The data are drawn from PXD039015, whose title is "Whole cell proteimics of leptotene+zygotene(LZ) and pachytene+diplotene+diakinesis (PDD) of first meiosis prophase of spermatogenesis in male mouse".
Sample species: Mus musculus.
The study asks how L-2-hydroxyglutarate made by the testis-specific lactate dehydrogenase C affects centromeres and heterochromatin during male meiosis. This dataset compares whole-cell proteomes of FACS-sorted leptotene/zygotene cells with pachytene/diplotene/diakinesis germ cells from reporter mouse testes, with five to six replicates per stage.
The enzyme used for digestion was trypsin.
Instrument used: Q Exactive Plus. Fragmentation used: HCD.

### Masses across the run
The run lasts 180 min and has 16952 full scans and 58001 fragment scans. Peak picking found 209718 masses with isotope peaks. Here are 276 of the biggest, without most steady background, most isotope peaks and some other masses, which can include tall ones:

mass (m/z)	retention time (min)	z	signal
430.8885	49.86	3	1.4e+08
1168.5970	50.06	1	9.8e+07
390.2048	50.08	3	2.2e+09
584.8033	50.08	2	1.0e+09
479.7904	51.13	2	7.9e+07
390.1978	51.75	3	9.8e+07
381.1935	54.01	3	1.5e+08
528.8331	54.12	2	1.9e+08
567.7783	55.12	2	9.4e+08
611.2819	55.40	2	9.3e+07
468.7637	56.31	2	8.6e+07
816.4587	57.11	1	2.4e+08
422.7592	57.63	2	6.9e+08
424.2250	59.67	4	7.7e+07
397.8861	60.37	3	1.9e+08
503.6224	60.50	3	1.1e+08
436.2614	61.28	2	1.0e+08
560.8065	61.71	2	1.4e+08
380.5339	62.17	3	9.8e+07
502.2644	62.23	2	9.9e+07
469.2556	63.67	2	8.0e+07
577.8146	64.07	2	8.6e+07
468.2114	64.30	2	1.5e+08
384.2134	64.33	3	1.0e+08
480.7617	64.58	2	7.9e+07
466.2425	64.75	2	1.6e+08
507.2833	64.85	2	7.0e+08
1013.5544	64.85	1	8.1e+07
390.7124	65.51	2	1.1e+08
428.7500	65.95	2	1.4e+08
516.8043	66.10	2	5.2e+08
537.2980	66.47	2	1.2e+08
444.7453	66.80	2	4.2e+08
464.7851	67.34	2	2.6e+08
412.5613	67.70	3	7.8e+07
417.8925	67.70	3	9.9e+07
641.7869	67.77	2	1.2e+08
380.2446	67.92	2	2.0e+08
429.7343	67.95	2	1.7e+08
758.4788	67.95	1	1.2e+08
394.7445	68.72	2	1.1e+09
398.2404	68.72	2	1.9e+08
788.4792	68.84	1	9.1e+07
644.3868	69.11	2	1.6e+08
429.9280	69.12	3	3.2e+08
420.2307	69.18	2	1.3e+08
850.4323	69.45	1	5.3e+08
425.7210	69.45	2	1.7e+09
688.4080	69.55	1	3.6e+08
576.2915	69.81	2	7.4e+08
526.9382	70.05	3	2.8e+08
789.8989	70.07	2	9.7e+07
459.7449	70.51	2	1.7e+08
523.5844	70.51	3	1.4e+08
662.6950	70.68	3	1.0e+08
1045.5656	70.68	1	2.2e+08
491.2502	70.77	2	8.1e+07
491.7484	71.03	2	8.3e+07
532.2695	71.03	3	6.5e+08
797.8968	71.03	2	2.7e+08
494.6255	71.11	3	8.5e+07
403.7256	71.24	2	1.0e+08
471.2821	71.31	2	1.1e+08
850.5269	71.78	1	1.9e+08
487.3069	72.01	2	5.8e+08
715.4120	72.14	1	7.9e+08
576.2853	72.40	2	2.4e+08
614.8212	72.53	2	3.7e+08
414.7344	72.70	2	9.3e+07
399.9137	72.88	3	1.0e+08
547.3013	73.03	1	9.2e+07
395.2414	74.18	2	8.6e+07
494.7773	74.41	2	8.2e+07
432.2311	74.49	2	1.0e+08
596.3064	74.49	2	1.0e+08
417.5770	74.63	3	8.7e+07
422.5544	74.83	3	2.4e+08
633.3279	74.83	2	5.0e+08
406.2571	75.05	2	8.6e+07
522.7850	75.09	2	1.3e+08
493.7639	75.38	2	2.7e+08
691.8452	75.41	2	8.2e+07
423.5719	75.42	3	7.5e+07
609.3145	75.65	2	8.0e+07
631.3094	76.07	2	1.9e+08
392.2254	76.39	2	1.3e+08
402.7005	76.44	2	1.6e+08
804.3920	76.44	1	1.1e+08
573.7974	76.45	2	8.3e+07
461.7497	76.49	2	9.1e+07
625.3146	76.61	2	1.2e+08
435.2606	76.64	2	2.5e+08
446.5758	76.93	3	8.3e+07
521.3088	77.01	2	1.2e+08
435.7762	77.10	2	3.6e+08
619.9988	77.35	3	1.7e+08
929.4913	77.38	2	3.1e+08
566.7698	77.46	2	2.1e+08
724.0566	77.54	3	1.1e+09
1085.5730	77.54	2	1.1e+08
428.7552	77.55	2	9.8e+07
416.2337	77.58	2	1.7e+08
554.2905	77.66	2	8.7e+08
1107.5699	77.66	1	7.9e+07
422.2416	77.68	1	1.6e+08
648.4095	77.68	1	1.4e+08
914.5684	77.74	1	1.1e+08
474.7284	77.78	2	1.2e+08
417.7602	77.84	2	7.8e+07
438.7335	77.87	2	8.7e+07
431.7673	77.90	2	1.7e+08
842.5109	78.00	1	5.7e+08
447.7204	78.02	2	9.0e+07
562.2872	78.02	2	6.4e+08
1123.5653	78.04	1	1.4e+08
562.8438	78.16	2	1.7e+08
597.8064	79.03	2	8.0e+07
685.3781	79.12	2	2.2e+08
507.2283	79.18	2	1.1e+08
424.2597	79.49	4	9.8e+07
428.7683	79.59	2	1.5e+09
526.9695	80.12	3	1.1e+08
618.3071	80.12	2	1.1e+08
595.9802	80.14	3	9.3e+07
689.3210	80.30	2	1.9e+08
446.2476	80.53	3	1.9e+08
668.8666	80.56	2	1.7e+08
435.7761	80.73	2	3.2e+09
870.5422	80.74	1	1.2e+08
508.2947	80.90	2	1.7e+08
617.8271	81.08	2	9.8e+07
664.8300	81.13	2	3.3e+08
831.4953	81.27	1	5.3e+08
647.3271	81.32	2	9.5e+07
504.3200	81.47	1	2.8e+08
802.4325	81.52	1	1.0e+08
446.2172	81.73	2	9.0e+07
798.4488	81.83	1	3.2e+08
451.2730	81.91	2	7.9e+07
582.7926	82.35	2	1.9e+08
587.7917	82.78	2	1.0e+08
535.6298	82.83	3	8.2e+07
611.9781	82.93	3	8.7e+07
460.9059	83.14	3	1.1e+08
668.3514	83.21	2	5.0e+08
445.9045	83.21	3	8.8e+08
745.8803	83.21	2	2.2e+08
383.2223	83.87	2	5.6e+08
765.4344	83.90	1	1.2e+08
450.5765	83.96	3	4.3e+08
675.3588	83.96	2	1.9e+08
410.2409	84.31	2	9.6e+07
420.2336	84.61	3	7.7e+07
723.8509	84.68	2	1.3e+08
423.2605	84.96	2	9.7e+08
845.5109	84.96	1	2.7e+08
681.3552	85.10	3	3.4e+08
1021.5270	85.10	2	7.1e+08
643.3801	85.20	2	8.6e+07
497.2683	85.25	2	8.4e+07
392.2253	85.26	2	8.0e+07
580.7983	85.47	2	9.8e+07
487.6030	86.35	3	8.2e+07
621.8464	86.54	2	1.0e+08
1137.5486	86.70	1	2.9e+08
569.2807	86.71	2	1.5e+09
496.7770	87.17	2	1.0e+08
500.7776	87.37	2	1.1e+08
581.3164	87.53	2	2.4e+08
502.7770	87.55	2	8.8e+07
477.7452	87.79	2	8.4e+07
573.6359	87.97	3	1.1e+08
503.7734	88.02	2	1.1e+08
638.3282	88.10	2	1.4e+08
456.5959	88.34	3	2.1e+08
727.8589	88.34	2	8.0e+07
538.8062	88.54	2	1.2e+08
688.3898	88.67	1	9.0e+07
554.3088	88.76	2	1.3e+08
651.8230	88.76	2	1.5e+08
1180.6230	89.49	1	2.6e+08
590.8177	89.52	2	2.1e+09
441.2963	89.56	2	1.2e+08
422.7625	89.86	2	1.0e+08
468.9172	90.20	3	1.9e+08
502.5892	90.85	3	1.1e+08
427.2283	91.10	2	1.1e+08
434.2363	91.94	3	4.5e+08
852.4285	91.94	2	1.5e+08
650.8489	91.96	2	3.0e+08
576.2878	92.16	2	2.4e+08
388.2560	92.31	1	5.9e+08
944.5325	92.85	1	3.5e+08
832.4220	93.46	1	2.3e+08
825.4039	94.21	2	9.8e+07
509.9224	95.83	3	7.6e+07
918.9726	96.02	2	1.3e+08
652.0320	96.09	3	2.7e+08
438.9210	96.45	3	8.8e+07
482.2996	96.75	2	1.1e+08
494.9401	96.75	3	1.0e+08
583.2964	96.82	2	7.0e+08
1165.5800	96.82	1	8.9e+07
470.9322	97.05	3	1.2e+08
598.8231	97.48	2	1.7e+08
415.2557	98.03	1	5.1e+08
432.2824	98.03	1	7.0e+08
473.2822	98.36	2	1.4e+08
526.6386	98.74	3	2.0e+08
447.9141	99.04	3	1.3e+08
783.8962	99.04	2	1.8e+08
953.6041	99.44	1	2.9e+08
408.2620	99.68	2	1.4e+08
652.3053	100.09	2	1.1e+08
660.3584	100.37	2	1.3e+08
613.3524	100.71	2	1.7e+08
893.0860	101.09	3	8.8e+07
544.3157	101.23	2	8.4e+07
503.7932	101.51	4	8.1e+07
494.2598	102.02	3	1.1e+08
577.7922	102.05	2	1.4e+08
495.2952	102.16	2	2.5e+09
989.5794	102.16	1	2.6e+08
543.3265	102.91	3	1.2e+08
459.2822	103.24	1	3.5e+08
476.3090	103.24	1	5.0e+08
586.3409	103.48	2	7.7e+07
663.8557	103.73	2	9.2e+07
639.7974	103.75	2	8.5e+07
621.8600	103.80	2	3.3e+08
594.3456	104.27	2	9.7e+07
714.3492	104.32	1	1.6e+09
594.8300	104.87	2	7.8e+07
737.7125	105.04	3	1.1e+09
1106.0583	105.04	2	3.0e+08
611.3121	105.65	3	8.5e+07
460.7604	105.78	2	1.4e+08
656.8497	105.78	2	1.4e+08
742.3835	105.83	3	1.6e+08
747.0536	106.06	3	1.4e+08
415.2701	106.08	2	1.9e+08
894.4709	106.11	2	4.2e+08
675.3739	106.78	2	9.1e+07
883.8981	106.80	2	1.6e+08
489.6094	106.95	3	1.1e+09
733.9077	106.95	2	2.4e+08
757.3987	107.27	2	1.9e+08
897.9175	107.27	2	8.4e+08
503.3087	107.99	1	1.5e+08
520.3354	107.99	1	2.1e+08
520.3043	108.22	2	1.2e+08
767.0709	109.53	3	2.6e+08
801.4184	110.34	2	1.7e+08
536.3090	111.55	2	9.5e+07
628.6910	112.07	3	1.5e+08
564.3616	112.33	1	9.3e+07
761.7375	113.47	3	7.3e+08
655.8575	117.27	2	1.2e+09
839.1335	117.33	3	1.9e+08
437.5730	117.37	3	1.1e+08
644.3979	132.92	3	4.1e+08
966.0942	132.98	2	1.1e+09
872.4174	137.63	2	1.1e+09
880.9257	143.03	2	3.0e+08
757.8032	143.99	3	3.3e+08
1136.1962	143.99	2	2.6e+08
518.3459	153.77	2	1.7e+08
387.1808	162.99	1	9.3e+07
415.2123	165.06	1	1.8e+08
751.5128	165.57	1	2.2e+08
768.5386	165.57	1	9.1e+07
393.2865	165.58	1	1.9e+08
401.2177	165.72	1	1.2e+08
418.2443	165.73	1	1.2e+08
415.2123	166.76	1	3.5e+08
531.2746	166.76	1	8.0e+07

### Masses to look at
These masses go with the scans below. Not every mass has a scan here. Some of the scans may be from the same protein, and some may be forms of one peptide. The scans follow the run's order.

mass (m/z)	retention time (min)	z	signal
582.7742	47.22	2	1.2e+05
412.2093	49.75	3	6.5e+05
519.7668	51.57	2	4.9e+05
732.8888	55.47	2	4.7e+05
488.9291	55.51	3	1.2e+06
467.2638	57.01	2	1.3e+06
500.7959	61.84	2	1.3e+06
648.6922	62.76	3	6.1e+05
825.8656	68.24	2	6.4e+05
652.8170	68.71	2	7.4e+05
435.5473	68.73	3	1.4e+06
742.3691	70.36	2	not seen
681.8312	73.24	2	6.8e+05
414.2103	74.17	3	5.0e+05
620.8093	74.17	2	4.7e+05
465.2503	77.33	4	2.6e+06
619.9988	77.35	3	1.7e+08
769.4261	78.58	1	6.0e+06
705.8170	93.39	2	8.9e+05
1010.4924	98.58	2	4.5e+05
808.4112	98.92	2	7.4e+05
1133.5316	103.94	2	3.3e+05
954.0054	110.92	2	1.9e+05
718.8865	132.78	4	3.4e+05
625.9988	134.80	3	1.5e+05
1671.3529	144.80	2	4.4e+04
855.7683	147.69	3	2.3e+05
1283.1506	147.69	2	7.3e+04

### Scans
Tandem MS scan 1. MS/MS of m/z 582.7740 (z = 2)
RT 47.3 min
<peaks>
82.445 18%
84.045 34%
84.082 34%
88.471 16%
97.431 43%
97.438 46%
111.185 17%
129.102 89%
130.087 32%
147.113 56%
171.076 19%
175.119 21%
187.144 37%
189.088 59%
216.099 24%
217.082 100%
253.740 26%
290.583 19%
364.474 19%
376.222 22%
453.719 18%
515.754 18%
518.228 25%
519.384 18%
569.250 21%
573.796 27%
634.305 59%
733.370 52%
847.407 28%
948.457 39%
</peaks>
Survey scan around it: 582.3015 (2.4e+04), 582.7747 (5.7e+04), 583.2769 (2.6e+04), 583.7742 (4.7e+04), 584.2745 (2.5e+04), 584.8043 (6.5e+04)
Fragment assignments: 217.082 = b2, 129.102 = y1-H2O, 189.088 = a2, 634.305 = y5, 147.113 = y1, 733.370 = y6, 948.457 = y8, 84.045 = imm. E-H2O, 84.082 = imm. K-NH3, 130.087 = y1-NH3, 847.407 = y7, 216.099 = internal-TN, 376.222 = y3
Sequence: SETNVEETQK
How sure: firm

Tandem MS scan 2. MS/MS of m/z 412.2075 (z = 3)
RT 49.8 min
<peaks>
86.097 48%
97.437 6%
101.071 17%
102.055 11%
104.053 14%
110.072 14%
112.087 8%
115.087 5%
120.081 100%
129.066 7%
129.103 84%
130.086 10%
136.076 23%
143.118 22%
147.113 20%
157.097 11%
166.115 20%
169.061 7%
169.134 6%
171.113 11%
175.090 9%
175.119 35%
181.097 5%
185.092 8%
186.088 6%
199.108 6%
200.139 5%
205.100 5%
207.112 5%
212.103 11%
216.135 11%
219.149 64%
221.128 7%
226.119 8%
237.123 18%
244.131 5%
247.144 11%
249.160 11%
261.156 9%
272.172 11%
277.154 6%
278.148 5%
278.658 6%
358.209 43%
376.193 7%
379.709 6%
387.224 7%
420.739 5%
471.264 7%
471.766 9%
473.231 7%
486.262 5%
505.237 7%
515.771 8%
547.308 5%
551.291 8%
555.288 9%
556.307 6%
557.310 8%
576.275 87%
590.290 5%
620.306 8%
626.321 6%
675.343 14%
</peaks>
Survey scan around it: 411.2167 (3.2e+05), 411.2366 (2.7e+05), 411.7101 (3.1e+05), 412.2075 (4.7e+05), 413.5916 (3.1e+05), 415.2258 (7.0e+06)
Fragment assignments: 120.081 = imm. F, 129.103 = y1-H2O, 358.209 = y3, 147.113 = y1, 237.123 = y4^2+, 101.071 = imm. Q, 157.097 = b3^2+, 216.135 = b2, 130.086 = y1-NH3, 261.156 = y2, 620.306 = y5, 473.231 = y4, 199.108 = b2-NH3, 244.131 = b5^2+
Sequence: SKPSSQFDPNK
How sure: firm

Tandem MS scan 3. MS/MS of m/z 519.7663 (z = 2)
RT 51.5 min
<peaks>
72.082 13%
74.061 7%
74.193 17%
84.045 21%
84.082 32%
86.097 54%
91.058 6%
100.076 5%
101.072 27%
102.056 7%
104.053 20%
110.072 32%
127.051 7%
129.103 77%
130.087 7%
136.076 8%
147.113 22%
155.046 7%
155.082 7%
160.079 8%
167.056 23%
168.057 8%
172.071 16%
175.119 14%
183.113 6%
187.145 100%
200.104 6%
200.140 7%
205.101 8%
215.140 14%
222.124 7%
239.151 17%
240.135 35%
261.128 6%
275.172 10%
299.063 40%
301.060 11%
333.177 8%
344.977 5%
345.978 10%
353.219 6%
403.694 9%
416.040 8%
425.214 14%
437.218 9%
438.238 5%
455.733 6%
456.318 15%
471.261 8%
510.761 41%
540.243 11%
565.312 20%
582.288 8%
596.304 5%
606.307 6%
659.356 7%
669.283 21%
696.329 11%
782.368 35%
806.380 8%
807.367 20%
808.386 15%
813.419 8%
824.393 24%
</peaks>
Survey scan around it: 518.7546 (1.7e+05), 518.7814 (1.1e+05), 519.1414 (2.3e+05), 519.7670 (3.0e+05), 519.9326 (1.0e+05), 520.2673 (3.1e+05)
Fragment assignments: 187.145 = a2, 129.103 = y1-H2O, 86.097 = imm. L/I, 510.761 = parent-H2O^2+, 84.082 = imm. K-NH3, 101.072 = imm. Q, 824.393 = y8, 147.113 = y1, 84.045 = imm. Q-NH3, 807.367 = y8-NH3, 215.140 = b2, 696.329 = y7, 275.172 = y3, 403.694 = y8-H2O^2+, 806.380 = y8-H2O, 582.288 = y6, 136.076 = imm. Y, 130.087 = y1-NH3, 74.061 = a1, 200.140 = y2-H2O, 438.238 = y4
Sequence: TIQNSGYGAK
How sure: firm

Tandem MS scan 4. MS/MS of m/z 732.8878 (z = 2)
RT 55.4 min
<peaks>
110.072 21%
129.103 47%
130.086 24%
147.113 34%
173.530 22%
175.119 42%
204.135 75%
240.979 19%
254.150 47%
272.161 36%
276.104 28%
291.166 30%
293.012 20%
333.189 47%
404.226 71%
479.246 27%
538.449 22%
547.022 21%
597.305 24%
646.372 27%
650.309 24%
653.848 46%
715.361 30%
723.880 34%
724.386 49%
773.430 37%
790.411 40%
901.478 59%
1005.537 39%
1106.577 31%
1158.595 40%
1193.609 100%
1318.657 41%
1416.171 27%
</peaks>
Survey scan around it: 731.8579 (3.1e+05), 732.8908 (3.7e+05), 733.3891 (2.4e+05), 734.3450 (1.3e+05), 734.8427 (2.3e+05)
Fragment assignments: 1193.609 = y12, 204.135 = y2, 901.478 = y9-NH3, 724.386 = parent-H2O^2+ M+1, 254.150 = b3-H2O, 129.103 = y1-H2O, 653.848 = y13^2+, 1318.657 = b14, 790.411 = b8, 1005.537 = y10, 272.161 = b3, 723.880 = parent-H2O^2+, 147.113 = y1, 1106.577 = y11, 291.166 = y3, 479.246 = y5, 130.086 = y1-NH3, 597.305 = y12^2+
Sequence: GTISTSSRPVSTSGK
How sure: firm

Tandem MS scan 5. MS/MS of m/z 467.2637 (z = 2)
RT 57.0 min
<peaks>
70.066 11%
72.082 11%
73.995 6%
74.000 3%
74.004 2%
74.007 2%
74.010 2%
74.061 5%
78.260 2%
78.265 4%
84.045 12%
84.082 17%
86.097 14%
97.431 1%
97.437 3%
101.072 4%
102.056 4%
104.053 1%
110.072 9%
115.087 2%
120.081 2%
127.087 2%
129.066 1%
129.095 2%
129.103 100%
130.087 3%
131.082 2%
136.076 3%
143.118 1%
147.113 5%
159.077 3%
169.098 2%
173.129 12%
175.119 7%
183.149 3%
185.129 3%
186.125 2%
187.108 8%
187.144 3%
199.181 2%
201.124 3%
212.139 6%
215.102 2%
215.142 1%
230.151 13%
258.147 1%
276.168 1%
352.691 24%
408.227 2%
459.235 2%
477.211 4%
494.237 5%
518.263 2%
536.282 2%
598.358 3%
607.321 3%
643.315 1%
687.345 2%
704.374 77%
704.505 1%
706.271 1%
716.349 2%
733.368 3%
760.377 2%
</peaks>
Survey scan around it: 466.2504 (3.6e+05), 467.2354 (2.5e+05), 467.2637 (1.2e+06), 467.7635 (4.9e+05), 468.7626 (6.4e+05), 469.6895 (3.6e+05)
Fragment assignments: 704.374 = y6, 352.691 = y6^2+, 84.082 = imm. K-NH3, 230.151 = b2, 70.066 = imm. P, 175.119 = y1, 212.139 = b2-H2O, 74.061 = imm. T, 136.076 = imm. Y, 687.345 = y6-NH3, 276.168 = y2
Sequence: KTYAPPTR
How sure: tentative

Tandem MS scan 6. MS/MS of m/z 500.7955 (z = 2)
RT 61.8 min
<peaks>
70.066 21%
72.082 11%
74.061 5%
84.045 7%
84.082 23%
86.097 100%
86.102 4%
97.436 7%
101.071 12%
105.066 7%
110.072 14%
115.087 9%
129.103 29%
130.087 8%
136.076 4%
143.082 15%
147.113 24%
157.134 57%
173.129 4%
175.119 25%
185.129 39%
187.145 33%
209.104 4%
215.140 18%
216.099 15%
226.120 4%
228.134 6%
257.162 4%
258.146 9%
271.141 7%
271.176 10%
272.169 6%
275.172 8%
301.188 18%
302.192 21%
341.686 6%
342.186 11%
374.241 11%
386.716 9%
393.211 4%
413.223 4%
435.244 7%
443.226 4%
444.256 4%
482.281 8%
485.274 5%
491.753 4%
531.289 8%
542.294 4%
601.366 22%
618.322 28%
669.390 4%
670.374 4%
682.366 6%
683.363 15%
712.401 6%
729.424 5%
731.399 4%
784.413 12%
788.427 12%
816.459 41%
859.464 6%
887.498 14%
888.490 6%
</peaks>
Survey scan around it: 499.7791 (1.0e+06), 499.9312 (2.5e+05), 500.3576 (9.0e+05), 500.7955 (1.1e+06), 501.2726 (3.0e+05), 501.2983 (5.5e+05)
Fragment assignments: 86.097 = imm. L/I, 157.134 = a2, 816.459 = y7, 185.129 = b2, 129.103 = y1-H2O, 147.113 = y1, 84.082 = imm. K-NH3, 601.366 = y5, 301.188 = y5^2+, 216.099 = internal-SQ, 887.498 = y8, 101.071 = imm. Q, 374.241 = y3, 72.082 = imm. V, 258.146 = y2-NH3, 275.172 = y2, 130.087 = y1-NH3, 84.045 = imm. Q-NH3, 435.244 = y8-H2O^2+, 228.134 = internal-QV, 712.401 = y6-NH3, 729.424 = y6, 485.274 = y4-NH3, 443.226 = internal-SQVQ, 444.256 = y8^2+, 257.162 = y2-H2O
Sequence: LASQVQVQK
How sure: firm

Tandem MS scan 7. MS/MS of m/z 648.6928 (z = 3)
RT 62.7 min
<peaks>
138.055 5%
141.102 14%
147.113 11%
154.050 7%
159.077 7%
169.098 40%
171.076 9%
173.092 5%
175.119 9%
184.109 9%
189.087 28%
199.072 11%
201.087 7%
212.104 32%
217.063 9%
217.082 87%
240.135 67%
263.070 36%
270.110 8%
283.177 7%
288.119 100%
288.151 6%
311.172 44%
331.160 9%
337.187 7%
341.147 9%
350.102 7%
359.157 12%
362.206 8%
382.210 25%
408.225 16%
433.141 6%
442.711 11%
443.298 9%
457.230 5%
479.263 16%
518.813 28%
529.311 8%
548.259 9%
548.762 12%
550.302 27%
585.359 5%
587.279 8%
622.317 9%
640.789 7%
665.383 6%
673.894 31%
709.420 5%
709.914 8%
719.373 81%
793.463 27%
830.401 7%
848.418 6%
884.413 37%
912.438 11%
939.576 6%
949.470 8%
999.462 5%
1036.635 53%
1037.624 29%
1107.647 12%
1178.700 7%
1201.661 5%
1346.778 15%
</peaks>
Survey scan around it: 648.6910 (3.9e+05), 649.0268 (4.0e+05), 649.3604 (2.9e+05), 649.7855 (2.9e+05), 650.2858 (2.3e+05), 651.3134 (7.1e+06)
Fragment assignments: 288.119 = b3, 217.082 = b2, 240.135 = internal-AAP, 1036.635 = y10, 311.172 = internal-AAPA, 673.894 = y14^2+, 518.813 = y10^2+, 189.087 = a2, 793.463 = y17^2+, 479.263 = internal-PAAPAA, 408.225 = internal-PAAPA, 1346.778 = y14, 359.157 = b4, 1107.647 = y11, 147.113 = y1, 199.072 = b2-H2O, 341.147 = b4-H2O, 331.160 = a4, 443.298 = y4, 270.110 = b3-H2O, 1178.700 = y12, 337.187 = internal-PAAP, 665.383 = y14-NH3^2+, 939.576 = y9, 709.420 = y15^2+
Sequence: SEAAPAAPAAAPPAEKAPAKK
How sure: firm

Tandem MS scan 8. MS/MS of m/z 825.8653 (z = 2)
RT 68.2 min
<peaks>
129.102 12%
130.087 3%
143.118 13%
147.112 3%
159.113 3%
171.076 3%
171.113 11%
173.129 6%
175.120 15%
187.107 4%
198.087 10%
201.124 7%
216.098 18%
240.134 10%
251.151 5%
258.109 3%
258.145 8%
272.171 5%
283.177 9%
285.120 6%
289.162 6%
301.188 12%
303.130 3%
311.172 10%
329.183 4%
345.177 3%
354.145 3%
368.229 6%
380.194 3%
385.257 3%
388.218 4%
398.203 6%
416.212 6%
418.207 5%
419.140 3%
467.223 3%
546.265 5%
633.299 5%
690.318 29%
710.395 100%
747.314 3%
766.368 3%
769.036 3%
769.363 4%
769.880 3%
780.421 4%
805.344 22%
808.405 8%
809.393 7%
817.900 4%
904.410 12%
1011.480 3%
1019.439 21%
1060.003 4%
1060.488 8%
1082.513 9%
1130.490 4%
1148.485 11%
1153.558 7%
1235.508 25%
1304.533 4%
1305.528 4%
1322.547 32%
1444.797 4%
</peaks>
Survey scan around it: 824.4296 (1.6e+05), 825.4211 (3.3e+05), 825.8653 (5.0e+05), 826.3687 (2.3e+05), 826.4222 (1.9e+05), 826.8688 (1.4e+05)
Fragment assignments: 1322.547 = y12, 690.318 = y6, 1235.508 = y11, 805.344 = y7, 1019.439 = y9, 216.098 = b3, 175.120 = y1, 301.188 = a4, 904.410 = y8, 1148.485 = y10, 311.172 = b4-H2O, 198.087 = b3-H2O, 240.134 = internal-GSL-H2O, 258.145 = internal-GSL, 201.124 = internal-SL, 289.162 = y2, 173.129 = internal-SL-CO, 416.212 = b5, 398.203 = b5-H2O, 546.265 = y4, 633.299 = y5, 418.207 = y3, 1305.528 = y12-NH3, 329.183 = b4, 388.218 = a5, 1304.533 = y12-H2O, 747.314 = b8, 258.109 = internal-QE, 419.140 = internal-SSED, 345.177 = internal-GSLS
Sequence: AGSLSSEDVDGSQENR
How sure: firm

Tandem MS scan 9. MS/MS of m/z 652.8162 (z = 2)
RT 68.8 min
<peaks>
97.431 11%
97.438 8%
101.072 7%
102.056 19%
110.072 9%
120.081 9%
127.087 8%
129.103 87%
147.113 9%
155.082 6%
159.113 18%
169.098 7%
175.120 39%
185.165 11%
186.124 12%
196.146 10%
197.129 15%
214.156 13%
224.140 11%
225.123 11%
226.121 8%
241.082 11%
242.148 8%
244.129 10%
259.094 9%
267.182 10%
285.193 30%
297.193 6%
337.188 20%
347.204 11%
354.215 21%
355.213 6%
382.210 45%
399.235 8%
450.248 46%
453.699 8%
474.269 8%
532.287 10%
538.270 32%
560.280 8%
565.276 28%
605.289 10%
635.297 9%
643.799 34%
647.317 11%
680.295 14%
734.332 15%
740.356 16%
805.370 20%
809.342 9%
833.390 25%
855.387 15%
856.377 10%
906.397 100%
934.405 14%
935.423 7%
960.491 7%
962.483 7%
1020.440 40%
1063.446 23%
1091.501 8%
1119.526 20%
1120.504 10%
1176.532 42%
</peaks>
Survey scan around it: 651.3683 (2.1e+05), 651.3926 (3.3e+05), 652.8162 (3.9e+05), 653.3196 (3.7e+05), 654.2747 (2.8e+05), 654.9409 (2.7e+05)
Fragment assignments: 906.397 = y7, 450.248 = y3, 382.210 = b4-NH3, 1176.532 = y10, 1020.440 = y8, 175.120 = y1, 285.193 = b3, 565.276 = y4, 102.056 = imm. E, 740.356 = b7, 855.387 = b8, 680.295 = y5, 186.124 = b2, 267.182 = b3-H2O, 809.342 = y6, 120.081 = imm. F, 399.235 = b4, 453.699 = y7^2+, 101.072 = imm. Q, 169.098 = b2-NH3
Sequence: KGVNPEDDFQR
How sure: firm

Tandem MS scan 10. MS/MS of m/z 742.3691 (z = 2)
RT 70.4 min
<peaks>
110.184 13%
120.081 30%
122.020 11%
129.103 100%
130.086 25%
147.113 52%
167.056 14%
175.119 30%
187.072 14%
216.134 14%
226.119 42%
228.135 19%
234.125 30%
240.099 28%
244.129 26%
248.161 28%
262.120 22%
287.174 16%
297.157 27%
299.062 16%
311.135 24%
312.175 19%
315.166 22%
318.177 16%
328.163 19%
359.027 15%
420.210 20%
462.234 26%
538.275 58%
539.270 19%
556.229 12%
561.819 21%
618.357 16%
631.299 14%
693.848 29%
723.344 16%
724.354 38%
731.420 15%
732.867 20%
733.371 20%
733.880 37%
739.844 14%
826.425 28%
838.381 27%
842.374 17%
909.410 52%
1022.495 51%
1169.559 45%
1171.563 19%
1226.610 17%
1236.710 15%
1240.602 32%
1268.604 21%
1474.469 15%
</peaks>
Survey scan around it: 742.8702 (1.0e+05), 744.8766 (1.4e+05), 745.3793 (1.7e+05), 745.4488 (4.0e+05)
Fragment assignments: 129.103 = y1-H2O, 147.113 = y1, 909.410 = y9, 1022.495 = y10, 1169.559 = y11, 226.119 = b2-H2O, 1240.602 = y12, 120.081 = imm. F, 838.381 = y8, 297.157 = b3-H2O, 462.234 = b4, 244.129 = b2, 130.086 = y1-NH3, 315.166 = b3, 420.210 = y4, 733.371 = parent-H2O^2+, 287.174 = a3, 216.134 = a2
Sequence: DKAFIATSTEGTDK
How sure: firm

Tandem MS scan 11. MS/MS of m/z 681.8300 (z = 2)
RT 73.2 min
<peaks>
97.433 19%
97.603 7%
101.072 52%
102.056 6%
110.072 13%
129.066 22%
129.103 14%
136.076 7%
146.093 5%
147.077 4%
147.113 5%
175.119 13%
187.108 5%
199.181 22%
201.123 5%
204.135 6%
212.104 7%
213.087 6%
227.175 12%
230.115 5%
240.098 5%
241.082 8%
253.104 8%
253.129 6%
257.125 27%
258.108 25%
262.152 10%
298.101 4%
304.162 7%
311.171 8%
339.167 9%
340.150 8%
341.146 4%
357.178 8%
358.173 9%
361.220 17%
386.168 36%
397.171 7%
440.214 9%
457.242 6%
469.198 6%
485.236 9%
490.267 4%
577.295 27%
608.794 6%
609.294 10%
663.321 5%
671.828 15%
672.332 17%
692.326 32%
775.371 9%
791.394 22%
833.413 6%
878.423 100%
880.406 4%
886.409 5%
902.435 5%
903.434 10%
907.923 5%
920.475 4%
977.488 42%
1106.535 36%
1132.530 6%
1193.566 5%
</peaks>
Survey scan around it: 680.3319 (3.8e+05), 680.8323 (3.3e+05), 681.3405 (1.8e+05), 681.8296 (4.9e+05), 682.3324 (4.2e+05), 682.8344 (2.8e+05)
Fragment assignments: 878.423 = y8, 101.072 = a2, 977.488 = y9, 386.168 = b4, 1106.535 = y10, 692.326 = y6, 257.125 = b3, 577.295 = y5, 258.108 = internal-QE, 129.066 = b2, 791.394 = y7, 361.220 = y3, 175.119 = y1, 262.152 = y2, 485.236 = b5, 339.167 = internal-QEV-H2O, 358.173 = a4, 357.178 = internal-QEV, 457.242 = a5, 608.794 = y11-H2O^2+, 102.056 = imm. E, 230.115 = internal-QE-CO, 187.108 = internal-VS, 240.098 = b3-NH3, 490.267 = y4
Sequence: GAQEVSVDSEVSR
How sure: firm

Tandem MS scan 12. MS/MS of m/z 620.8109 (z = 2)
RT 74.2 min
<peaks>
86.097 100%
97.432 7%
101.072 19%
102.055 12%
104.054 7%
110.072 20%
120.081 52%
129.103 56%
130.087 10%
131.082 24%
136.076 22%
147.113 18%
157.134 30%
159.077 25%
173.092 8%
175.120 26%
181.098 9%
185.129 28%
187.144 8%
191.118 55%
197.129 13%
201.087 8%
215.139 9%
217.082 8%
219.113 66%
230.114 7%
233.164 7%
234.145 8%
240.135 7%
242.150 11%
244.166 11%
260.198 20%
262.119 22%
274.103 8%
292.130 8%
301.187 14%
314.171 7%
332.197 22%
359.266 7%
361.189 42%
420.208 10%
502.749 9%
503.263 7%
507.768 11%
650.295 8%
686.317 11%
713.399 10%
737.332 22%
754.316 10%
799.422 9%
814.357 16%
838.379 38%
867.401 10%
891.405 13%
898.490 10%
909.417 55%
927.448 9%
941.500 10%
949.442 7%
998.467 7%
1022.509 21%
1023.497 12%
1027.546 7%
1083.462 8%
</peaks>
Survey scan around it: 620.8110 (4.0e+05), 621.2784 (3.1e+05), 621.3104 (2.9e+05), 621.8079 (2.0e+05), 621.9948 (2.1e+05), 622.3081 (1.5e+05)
Relative to scan 10, this peptide measures about 243.12 Da lighter. Recurring here: that scan's y1, y4, y8, y9 and y10. Moved by the same mass: that scan's b4 to 219.113 (b2 here).
Fragment assignments: 86.097 = imm. L/I, 219.113 = b2, 129.103 = y1-H2O, 909.417 = y9, 191.118 = a2, 120.081 = imm. F, 838.379 = y8, 157.134 = internal-IA-CO, 185.129 = internal-IA, 159.077 = internal-GT, 131.082 = internal-GT-CO, 332.197 = b3, 737.332 = y7, 1022.509 = y10, 147.113 = y1, 891.405 = y9-H2O, 102.055 = imm. E, 420.208 = y4, 130.087 = y1-NH3, 502.749 = y10-H2O^2+, 173.092 = internal-AT, 650.295 = y6, 274.103 = internal-GTD, 217.082 = internal-TD
Sequence: AFIATSTEGTDK
How sure: firm

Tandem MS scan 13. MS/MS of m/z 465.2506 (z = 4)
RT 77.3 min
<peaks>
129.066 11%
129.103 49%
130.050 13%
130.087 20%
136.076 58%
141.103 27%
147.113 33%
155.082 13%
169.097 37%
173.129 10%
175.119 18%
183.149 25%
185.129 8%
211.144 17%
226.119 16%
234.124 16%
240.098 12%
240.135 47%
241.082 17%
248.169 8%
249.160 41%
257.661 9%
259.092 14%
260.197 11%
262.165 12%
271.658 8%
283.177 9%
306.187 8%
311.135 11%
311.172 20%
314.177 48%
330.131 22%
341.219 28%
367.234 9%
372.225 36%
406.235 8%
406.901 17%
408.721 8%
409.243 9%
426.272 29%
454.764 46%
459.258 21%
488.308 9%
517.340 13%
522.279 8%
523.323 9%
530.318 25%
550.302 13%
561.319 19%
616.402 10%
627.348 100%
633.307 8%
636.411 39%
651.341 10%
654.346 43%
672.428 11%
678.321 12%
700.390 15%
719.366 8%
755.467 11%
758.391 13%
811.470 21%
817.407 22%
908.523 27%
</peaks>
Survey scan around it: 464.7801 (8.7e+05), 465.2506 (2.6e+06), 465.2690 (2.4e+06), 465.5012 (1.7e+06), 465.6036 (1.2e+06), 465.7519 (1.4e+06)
Fragment assignments: 129.103 = y1-H2O, 240.135 = internal-AAP, 454.764 = y9^2+, 249.160 = y5-NH3^2+, 147.113 = y1, 908.523 = y9, 330.131 = b3, 811.470 = y8, 311.172 = internal-AAPA, 130.087 = y1-NH3, 561.319 = y12^2+, 241.082 = b2-H2O, 406.901 = y13^3+, 259.092 = b2, 130.050 = b1, 406.235 = y8^2+
Sequence: (+42.01)-SEAAPAAPAAAPPAEKAPAK
How sure: good

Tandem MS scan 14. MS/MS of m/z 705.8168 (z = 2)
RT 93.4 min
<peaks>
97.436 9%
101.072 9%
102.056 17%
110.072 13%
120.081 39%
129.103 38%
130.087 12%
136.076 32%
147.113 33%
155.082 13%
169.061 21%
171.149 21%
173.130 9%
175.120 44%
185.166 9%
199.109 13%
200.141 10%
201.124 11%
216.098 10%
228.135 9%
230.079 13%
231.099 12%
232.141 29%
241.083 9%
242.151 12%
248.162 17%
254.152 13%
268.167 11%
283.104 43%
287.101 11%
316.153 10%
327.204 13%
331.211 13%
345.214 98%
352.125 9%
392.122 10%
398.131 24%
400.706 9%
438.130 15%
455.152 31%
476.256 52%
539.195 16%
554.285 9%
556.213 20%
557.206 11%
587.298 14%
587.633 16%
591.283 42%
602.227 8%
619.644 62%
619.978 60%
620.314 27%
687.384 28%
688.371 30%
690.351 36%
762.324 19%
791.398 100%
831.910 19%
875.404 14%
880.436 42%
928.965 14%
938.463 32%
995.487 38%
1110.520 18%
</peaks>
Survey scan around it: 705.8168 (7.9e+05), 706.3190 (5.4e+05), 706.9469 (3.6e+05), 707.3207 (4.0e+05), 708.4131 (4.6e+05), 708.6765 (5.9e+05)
Fragment assignments: 791.398 = y7, 345.214 = y3, 476.256 = y4, 283.104 = b3-H2O, 591.283 = y5, 120.081 = imm. F, 129.103 = y1-H2O, 995.487 = y9, 690.351 = y6, 147.113 = y1, 938.463 = y8, 455.152 = b5-H2O, 398.131 = b4-H2O, 169.061 = b2-H2O, 1110.520 = y10, 102.056 = a1, 248.162 = y2, 199.109 = internal-PT, 230.079 = internal-ND, 327.204 = y3-H2O, 130.087 = y1-NH3, 287.101 = internal-GND, 201.124 = internal-TV, 316.153 = internal-TVD, 173.130 = internal-TV-CO, 602.227 = b6-H2O
Sequence: EGNDGFTVDMPTK
How sure: firm

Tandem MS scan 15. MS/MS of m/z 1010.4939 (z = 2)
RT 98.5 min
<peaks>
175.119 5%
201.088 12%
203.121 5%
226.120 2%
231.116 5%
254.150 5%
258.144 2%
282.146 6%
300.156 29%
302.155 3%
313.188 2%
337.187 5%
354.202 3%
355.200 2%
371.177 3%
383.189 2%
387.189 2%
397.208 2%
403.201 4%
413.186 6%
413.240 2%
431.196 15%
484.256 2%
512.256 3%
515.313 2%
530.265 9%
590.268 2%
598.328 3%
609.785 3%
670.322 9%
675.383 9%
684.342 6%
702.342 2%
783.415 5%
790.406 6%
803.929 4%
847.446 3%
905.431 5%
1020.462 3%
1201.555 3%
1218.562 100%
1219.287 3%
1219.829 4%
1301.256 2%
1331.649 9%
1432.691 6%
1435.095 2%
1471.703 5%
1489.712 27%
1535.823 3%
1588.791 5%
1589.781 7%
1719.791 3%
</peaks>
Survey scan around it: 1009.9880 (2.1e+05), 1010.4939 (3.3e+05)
Fragment assignments: 1218.562 = y11, 300.156 = b3, 1489.712 = y14, 431.196 = b4, 201.088 = b2, 530.265 = b5, 670.322 = b7-H2O, 675.383 = y6, 1331.649 = y12, 1589.781 = y15 M+1, 1432.691 = y13, 282.146 = b3-H2O, 790.406 = y7, 413.186 = b4-H2O, 1588.791 = y15, 1471.703 = y14-H2O, 203.121 = internal-VM-CO, 175.119 = y1, 783.415 = b8-H2O, 905.431 = y8, 231.116 = internal-VM, 403.201 = a4, 512.256 = b5-H2O, 302.155 = internal-AVM, 1020.462 = y9, 609.785 = y11^2+, 413.240 = internal-TIPT, 258.144 = internal-VGT
Sequence: EAVMVGTIPTDDDQATTVR picked at isotope +1
How sure: firm

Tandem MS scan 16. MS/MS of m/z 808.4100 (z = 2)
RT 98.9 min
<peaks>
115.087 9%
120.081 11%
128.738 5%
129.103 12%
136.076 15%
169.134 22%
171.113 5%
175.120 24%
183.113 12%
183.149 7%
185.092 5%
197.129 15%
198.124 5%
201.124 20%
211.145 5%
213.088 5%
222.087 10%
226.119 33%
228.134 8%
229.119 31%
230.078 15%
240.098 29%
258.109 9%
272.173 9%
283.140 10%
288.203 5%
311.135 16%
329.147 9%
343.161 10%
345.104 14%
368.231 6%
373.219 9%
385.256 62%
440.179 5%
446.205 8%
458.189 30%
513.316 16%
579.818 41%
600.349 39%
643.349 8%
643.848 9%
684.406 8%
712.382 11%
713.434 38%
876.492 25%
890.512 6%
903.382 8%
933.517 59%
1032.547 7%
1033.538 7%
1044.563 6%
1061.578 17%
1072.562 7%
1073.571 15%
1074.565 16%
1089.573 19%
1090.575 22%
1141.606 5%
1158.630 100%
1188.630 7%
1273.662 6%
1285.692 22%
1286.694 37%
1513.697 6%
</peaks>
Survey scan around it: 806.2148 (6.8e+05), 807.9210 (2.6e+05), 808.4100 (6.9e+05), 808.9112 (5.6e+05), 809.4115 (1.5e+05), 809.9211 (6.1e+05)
Fragment assignments: 1158.630 = y10, 385.256 = y3, 933.517 = y8, 579.818 = y10^2+, 600.349 = y5, 713.434 = y6, 226.119 = internal-PQ, 229.119 = b2, 458.189 = b4, 876.492 = y7, 175.120 = y1, 201.124 = a2, 1061.578 = y9, 513.316 = y4, 136.076 = imm. Y, 230.078 = internal-DN, 345.104 = internal-DND, 343.161 = b3, 283.140 = internal-PQG, 903.382 = b8, 446.205 = internal-PQGY, 183.149 = internal-PL-CO, 1273.662 = y11, 368.231 = y3-NH3, 211.145 = internal-PL, 198.124 = internal-PQ-CO, 440.179 = b4-H2O, 213.088 = internal-DP, 288.203 = y2, 185.092 = internal-DP-CO, 1141.606 = y10-NH3
Sequence: LDNDPQGYLSQPLR
How sure: firm

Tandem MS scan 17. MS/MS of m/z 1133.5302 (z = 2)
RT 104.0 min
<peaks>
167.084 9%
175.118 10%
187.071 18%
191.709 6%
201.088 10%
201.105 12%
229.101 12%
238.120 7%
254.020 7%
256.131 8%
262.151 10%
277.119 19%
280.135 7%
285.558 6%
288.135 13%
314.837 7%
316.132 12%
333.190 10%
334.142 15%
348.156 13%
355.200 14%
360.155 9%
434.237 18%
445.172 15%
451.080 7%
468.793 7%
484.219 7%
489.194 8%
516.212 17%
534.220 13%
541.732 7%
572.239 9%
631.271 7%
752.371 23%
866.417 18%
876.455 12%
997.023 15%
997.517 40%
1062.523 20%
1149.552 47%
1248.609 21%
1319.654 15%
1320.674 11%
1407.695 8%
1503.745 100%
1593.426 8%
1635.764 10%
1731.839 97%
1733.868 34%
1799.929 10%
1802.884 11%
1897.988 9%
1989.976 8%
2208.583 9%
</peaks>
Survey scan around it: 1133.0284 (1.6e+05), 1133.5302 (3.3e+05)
Fragment assignments: 1503.745 = y15, 1731.839 = y17, 1149.552 = y11, 752.371 = y15^2+, 1248.609 = y12, 1062.523 = y10, 277.119 = internal-FE, 866.417 = y17^2+, 434.237 = y4, 187.071 = b2, 516.212 = b5-H2O, 445.172 = b4-H2O, 334.142 = b3, 1319.654 = y13, 355.200 = internal-PSAV, 534.220 = b5, 348.156 = internal-FEA, 316.132 = b3-H2O, 201.105 = internal-PM-CO, 876.455 = y8, 229.101 = internal-PM, 1802.884 = y18, 201.088 = internal-EA, 262.151 = y2, 175.118 = y1, 333.190 = y3, 256.131 = internal-PSA, 238.120 = internal-PSA-H2O, 631.271 = b6
Sequence: EGFEAPMPSAVSGENSQLTASR picked at isotope +1
How sure: firm

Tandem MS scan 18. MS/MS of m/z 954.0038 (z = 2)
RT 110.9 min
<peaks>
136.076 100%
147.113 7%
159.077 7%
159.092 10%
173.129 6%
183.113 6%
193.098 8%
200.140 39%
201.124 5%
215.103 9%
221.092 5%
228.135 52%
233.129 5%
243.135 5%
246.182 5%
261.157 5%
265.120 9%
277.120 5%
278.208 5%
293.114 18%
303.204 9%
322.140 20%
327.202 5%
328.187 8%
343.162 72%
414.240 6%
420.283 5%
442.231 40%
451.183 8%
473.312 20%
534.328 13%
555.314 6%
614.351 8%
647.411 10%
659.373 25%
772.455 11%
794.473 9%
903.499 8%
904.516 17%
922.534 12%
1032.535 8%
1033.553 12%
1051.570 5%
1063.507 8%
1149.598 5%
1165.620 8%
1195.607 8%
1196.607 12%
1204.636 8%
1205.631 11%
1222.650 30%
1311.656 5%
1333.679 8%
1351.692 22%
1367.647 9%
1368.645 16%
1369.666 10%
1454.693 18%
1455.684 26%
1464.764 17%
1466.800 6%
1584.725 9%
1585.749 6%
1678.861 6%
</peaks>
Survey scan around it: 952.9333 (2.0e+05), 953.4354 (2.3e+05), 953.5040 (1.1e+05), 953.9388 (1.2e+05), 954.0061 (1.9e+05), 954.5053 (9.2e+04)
Fragment assignments: no assignments
Sequence: unknown
A peptide near this m/z would explain some peaks: TGYESGDYEMLGEGLGVK [z=2] - 147.113 = y1, 159.077 = b2, 246.182 = y2, 303.204 = y3, 322.140 = b3, 451.183 = b4, 473.312 = y5, 659.373 = y7, 772.455 = y8, 903.499 = y9, 1032.535 = y10, 1195.607 = y11, 1367.647 = y13, 1454.693 = y14

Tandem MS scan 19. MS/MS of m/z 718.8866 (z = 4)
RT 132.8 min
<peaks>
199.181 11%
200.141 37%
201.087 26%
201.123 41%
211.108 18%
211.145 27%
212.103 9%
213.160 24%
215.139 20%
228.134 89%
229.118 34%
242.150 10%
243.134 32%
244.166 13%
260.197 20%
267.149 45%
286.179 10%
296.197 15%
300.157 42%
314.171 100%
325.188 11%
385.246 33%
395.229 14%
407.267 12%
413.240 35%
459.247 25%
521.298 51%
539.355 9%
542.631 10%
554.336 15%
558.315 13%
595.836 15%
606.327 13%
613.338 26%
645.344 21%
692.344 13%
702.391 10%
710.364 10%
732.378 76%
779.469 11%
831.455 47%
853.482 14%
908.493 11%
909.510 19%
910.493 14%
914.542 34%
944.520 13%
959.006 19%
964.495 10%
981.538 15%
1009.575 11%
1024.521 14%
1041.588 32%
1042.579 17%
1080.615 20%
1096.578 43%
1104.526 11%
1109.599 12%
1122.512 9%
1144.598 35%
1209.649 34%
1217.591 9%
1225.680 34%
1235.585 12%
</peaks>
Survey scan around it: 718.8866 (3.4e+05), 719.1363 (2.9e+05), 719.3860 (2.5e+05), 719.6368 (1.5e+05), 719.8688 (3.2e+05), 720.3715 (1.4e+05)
Fragment assignments: 314.171 = b3, 732.378 = y6, 521.298 = y9^2+, 831.455 = y7, 300.157 = internal-AEV, 413.240 = b4, 1225.680 = y11, 385.246 = a4, 1041.588 = y9, 613.338 = y11^2+, 459.247 = y3, 645.344 = y5, 959.006 = y17^2+, 395.229 = b4-H2O, 1024.521 = y18^2+, 944.520 = y8, 558.315 = y4, 286.179 = a3
Sequence: LAEVLEAVMPHLDQTPSPLVSSVFHR
How sure: firm

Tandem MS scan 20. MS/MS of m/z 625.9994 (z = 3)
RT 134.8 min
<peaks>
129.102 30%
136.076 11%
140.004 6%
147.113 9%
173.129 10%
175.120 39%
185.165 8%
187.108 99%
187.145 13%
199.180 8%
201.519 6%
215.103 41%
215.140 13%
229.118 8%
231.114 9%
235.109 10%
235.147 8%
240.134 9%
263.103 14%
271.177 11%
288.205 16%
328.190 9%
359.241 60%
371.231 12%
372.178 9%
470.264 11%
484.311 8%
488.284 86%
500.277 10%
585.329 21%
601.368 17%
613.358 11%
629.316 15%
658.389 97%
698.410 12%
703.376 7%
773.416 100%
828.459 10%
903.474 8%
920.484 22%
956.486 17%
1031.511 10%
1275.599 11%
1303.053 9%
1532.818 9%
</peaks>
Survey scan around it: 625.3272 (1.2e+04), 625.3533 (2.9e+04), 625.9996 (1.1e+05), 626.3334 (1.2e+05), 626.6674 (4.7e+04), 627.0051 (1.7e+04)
Fragment assignments: 773.416 = y7, 187.108 = a2, 658.389 = y6, 488.284 = y4, 359.241 = y3, 215.103 = b2, 175.120 = y1, 920.484 = y8, 585.329 = b5, 956.486 = b8, 601.368 = y5, 288.205 = y2, 263.103 = internal-FD, 371.231 = internal-IKE, 698.410 = b6, 271.177 = y2-NH3, 1275.599 = b11, 235.109 = internal-FD-CO, 1031.511 = y9-H2O, 328.190 = b3, 372.178 = internal-EIE, 484.311 = internal-IKEI
Sequence: DVIKEIEEFDGLEALR
How sure: firm

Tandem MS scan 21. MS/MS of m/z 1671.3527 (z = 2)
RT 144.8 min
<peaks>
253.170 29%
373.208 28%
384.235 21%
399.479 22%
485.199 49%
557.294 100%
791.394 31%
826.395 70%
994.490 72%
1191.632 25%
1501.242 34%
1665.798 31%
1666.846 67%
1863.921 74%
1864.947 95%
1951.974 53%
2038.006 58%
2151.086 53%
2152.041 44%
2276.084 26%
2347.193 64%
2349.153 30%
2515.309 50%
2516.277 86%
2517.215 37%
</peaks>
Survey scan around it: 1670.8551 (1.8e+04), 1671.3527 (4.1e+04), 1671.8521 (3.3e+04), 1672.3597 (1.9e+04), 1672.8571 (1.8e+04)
Fragment assignments: 557.294 = y5, 994.490 = b10, 826.395 = b8, 2347.193 = y22, 2038.006 = y19, 2151.086 = y20, 2515.309 = y24, 485.199 = internal-PNSGE, 791.394 = y7, 373.208 = y3
Sequence: ILDPNSGEPAPVLSSPTPTDLSTFLSFPSPEK picked at isotope +1
How sure: good

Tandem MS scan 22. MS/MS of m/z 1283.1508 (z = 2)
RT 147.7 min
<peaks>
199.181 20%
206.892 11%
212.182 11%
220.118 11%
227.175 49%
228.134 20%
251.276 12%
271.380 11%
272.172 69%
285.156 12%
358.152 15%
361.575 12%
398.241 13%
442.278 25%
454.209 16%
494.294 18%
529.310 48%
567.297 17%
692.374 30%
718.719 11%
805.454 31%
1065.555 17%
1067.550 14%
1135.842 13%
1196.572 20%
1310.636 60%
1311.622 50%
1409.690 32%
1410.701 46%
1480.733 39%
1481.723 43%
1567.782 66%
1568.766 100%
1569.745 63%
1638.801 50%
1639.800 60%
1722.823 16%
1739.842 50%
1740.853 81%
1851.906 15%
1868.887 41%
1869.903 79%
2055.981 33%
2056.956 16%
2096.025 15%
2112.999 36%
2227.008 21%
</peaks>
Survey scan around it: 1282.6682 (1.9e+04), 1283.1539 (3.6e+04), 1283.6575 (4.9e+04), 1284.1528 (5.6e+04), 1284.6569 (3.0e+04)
Fragment assignments: 1740.853 = y16 M+1, 1869.903 = y17 M+1, 272.172 = y2, 1567.782 = y14, 1639.800 = y15 M+1, 1310.636 = y11, 1638.801 = y15, 1739.842 = y16, 227.175 = b2, 529.310 = y5, 1410.701 = y12 M+1, 1481.723 = y13 M+1, 1868.887 = y17, 1480.733 = y13, 1409.690 = y12, 805.454 = y7, 692.374 = y6, 442.278 = y4, 1196.572 = y10, 199.181 = a2, 228.134 = internal-LN, 494.294 = b5-NH3, 1065.555 = y9, 1722.823 = y16-NH3, 358.152 = internal-NGW, 1067.550 = b10-H2O, 398.241 = internal-LLNG, 285.156 = internal-LNG
Sequence: LLLNGWETASAVNMMELYSGLPR
How sure: firm

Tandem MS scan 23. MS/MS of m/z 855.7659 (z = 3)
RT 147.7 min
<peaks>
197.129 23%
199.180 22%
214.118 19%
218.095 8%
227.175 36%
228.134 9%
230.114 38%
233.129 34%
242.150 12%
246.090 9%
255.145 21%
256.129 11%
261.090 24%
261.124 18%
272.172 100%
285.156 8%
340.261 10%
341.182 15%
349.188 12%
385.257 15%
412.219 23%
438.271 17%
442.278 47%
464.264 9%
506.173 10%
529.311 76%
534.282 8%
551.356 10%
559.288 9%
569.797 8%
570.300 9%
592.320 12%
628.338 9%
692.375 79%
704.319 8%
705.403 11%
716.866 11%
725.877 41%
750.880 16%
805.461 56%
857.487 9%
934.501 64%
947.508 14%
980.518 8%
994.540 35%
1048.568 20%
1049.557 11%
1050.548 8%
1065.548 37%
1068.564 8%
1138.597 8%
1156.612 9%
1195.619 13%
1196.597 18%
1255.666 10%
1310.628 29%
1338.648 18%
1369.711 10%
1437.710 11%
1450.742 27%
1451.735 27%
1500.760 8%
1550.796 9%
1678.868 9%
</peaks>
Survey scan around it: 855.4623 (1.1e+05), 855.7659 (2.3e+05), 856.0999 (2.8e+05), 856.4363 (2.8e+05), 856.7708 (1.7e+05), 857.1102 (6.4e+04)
The same neutral mass as scan 22, in a different charge state and at about the same time. Shared peaks include scan 22's y2, y4, y5, y6, y7, y9, y10 and y11.
Fragment assignments: 272.172 = y2, 692.375 = y6, 529.311 = y5, 934.501 = y8, 805.461 = y7, 442.278 = y4, 230.114 = internal-ASA, 1065.548 = y9, 227.175 = b2, 1310.628 = y11, 261.090 = internal-ME, 199.180 = a2, 255.145 = y2-NH3, 214.118 = internal-VN, 1196.597 = y10, 385.257 = y3, 506.173 = internal-NMME, 1255.666 = b12, 1369.711 = b13, 340.261 = b3, 246.090 = internal-NM, 228.134 = internal-LN, 1156.612 = b11, 1500.760 = b14, 1138.597 = b11-H2O, 218.095 = internal-NM-CO, 980.518 = b9-H2O, 285.156 = internal-LNG
Sequence: LLLNGWETASAVNMMELYSGLPR
How sure: firm

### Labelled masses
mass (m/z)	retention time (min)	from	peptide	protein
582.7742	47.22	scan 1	SETNVEETQK	Bod1l
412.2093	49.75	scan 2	SKPSSQFDPNK	Exosc10
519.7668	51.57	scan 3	TIQNSGYGAK	Mycbp2
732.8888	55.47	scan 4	GTISTSSRPVSTSGK	Mycbp2
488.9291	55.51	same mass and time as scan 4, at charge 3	GTISTSSRPVSTSGK	Mycbp2
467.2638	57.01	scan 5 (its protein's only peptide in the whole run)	KTYAPPTR (uncertain)	Arhgap23, if the peptide is right (rests on one peptide)
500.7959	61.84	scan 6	LASQVQVQK	Exosc10
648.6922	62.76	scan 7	SEAAPAAPAAAPPAEKAPAKK	H1-2
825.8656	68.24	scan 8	AGSLSSEDVDGSQENR	Bod1l
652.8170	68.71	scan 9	KGVNPEDDFQR	Ebna1bp2
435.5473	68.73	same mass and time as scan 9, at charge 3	KGVNPEDDFQR	Ebna1bp2
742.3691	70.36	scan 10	DKAFIATSTEGTDK	Bod1l
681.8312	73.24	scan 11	GAQEVSVDSEVSR	Bod1l
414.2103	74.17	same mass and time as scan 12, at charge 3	AFIATSTEGTDK	Bod1l
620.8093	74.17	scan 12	AFIATSTEGTDK	Bod1l
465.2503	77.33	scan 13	(+42.01)-SEAAPAAPAAAPPAEKAPAK	H1-2
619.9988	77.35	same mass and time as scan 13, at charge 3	(+42.01)-SEAAPAAPAAAPPAEKAPAK	H1-2
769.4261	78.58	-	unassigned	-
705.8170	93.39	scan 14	EGNDGFTVDMPTK	Bod1l
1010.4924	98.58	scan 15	EAVMVGTIPTDDDQATTVR picked at isotope +1	Bod1l
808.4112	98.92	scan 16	LDNDPQGYLSQPLR	Mycbp2
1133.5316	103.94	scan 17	EGFEAPMPSAVSGENSQLTASR picked at isotope +1	Bod1l
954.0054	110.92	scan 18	unassigned	-
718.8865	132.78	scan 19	LAEVLEAVMPHLDQTPSPLVSSVFHR	Ube4a
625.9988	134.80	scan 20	DVIKEIEEFDGLEALR	Rangap1
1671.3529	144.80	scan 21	ILDPNSGEPAPVLSSPTPTDLSTFLSFPSPEK picked at isotope +1	Rangap1
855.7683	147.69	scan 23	LLLNGWETASAVNMMELYSGLPR	Lcmt1
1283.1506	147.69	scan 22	LLLNGWETASAVNMMELYSGLPR	Lcmt1

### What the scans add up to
- Scans 1, 8, 10, 11, 12, 14, 15 and 17: 8 peptides of Biorientation of chromosomes in cell division protein 1-like 1 (Bod1l, E9Q6J5). These scans cover residues 680-689, 1222-1234, 1342-1354, 1492-1505, 1674-1689, 2077-2098 and 2257-2275 of its 3032 residues.
- Scans 2 and 6: 2 peptides of Exosome complex component 10 (Exosc10, P56960). These scans cover residues 726-734 and 836-846 of its 887 residues.
- Scans 3, 4 and 16: 3 peptides of E3 ubiquitin-protein ligase MYCBP2 (Mycbp2, Q7TPH6). These scans cover residues 1520-1533, 2070-2079 and 2789-2803 of its 4749 residues.
- Scans 7 and 13: 2 peptides of Histone H1.2 (H1-2, P15864). These scans cover residues 2-22 of its 212 residues.
- Scans 20 and 21: 2 peptides of Ran GTPase-activating protein 1 (Rangap1, P46061). These scans cover residues 40-55 and 416-447 of its 589 residues.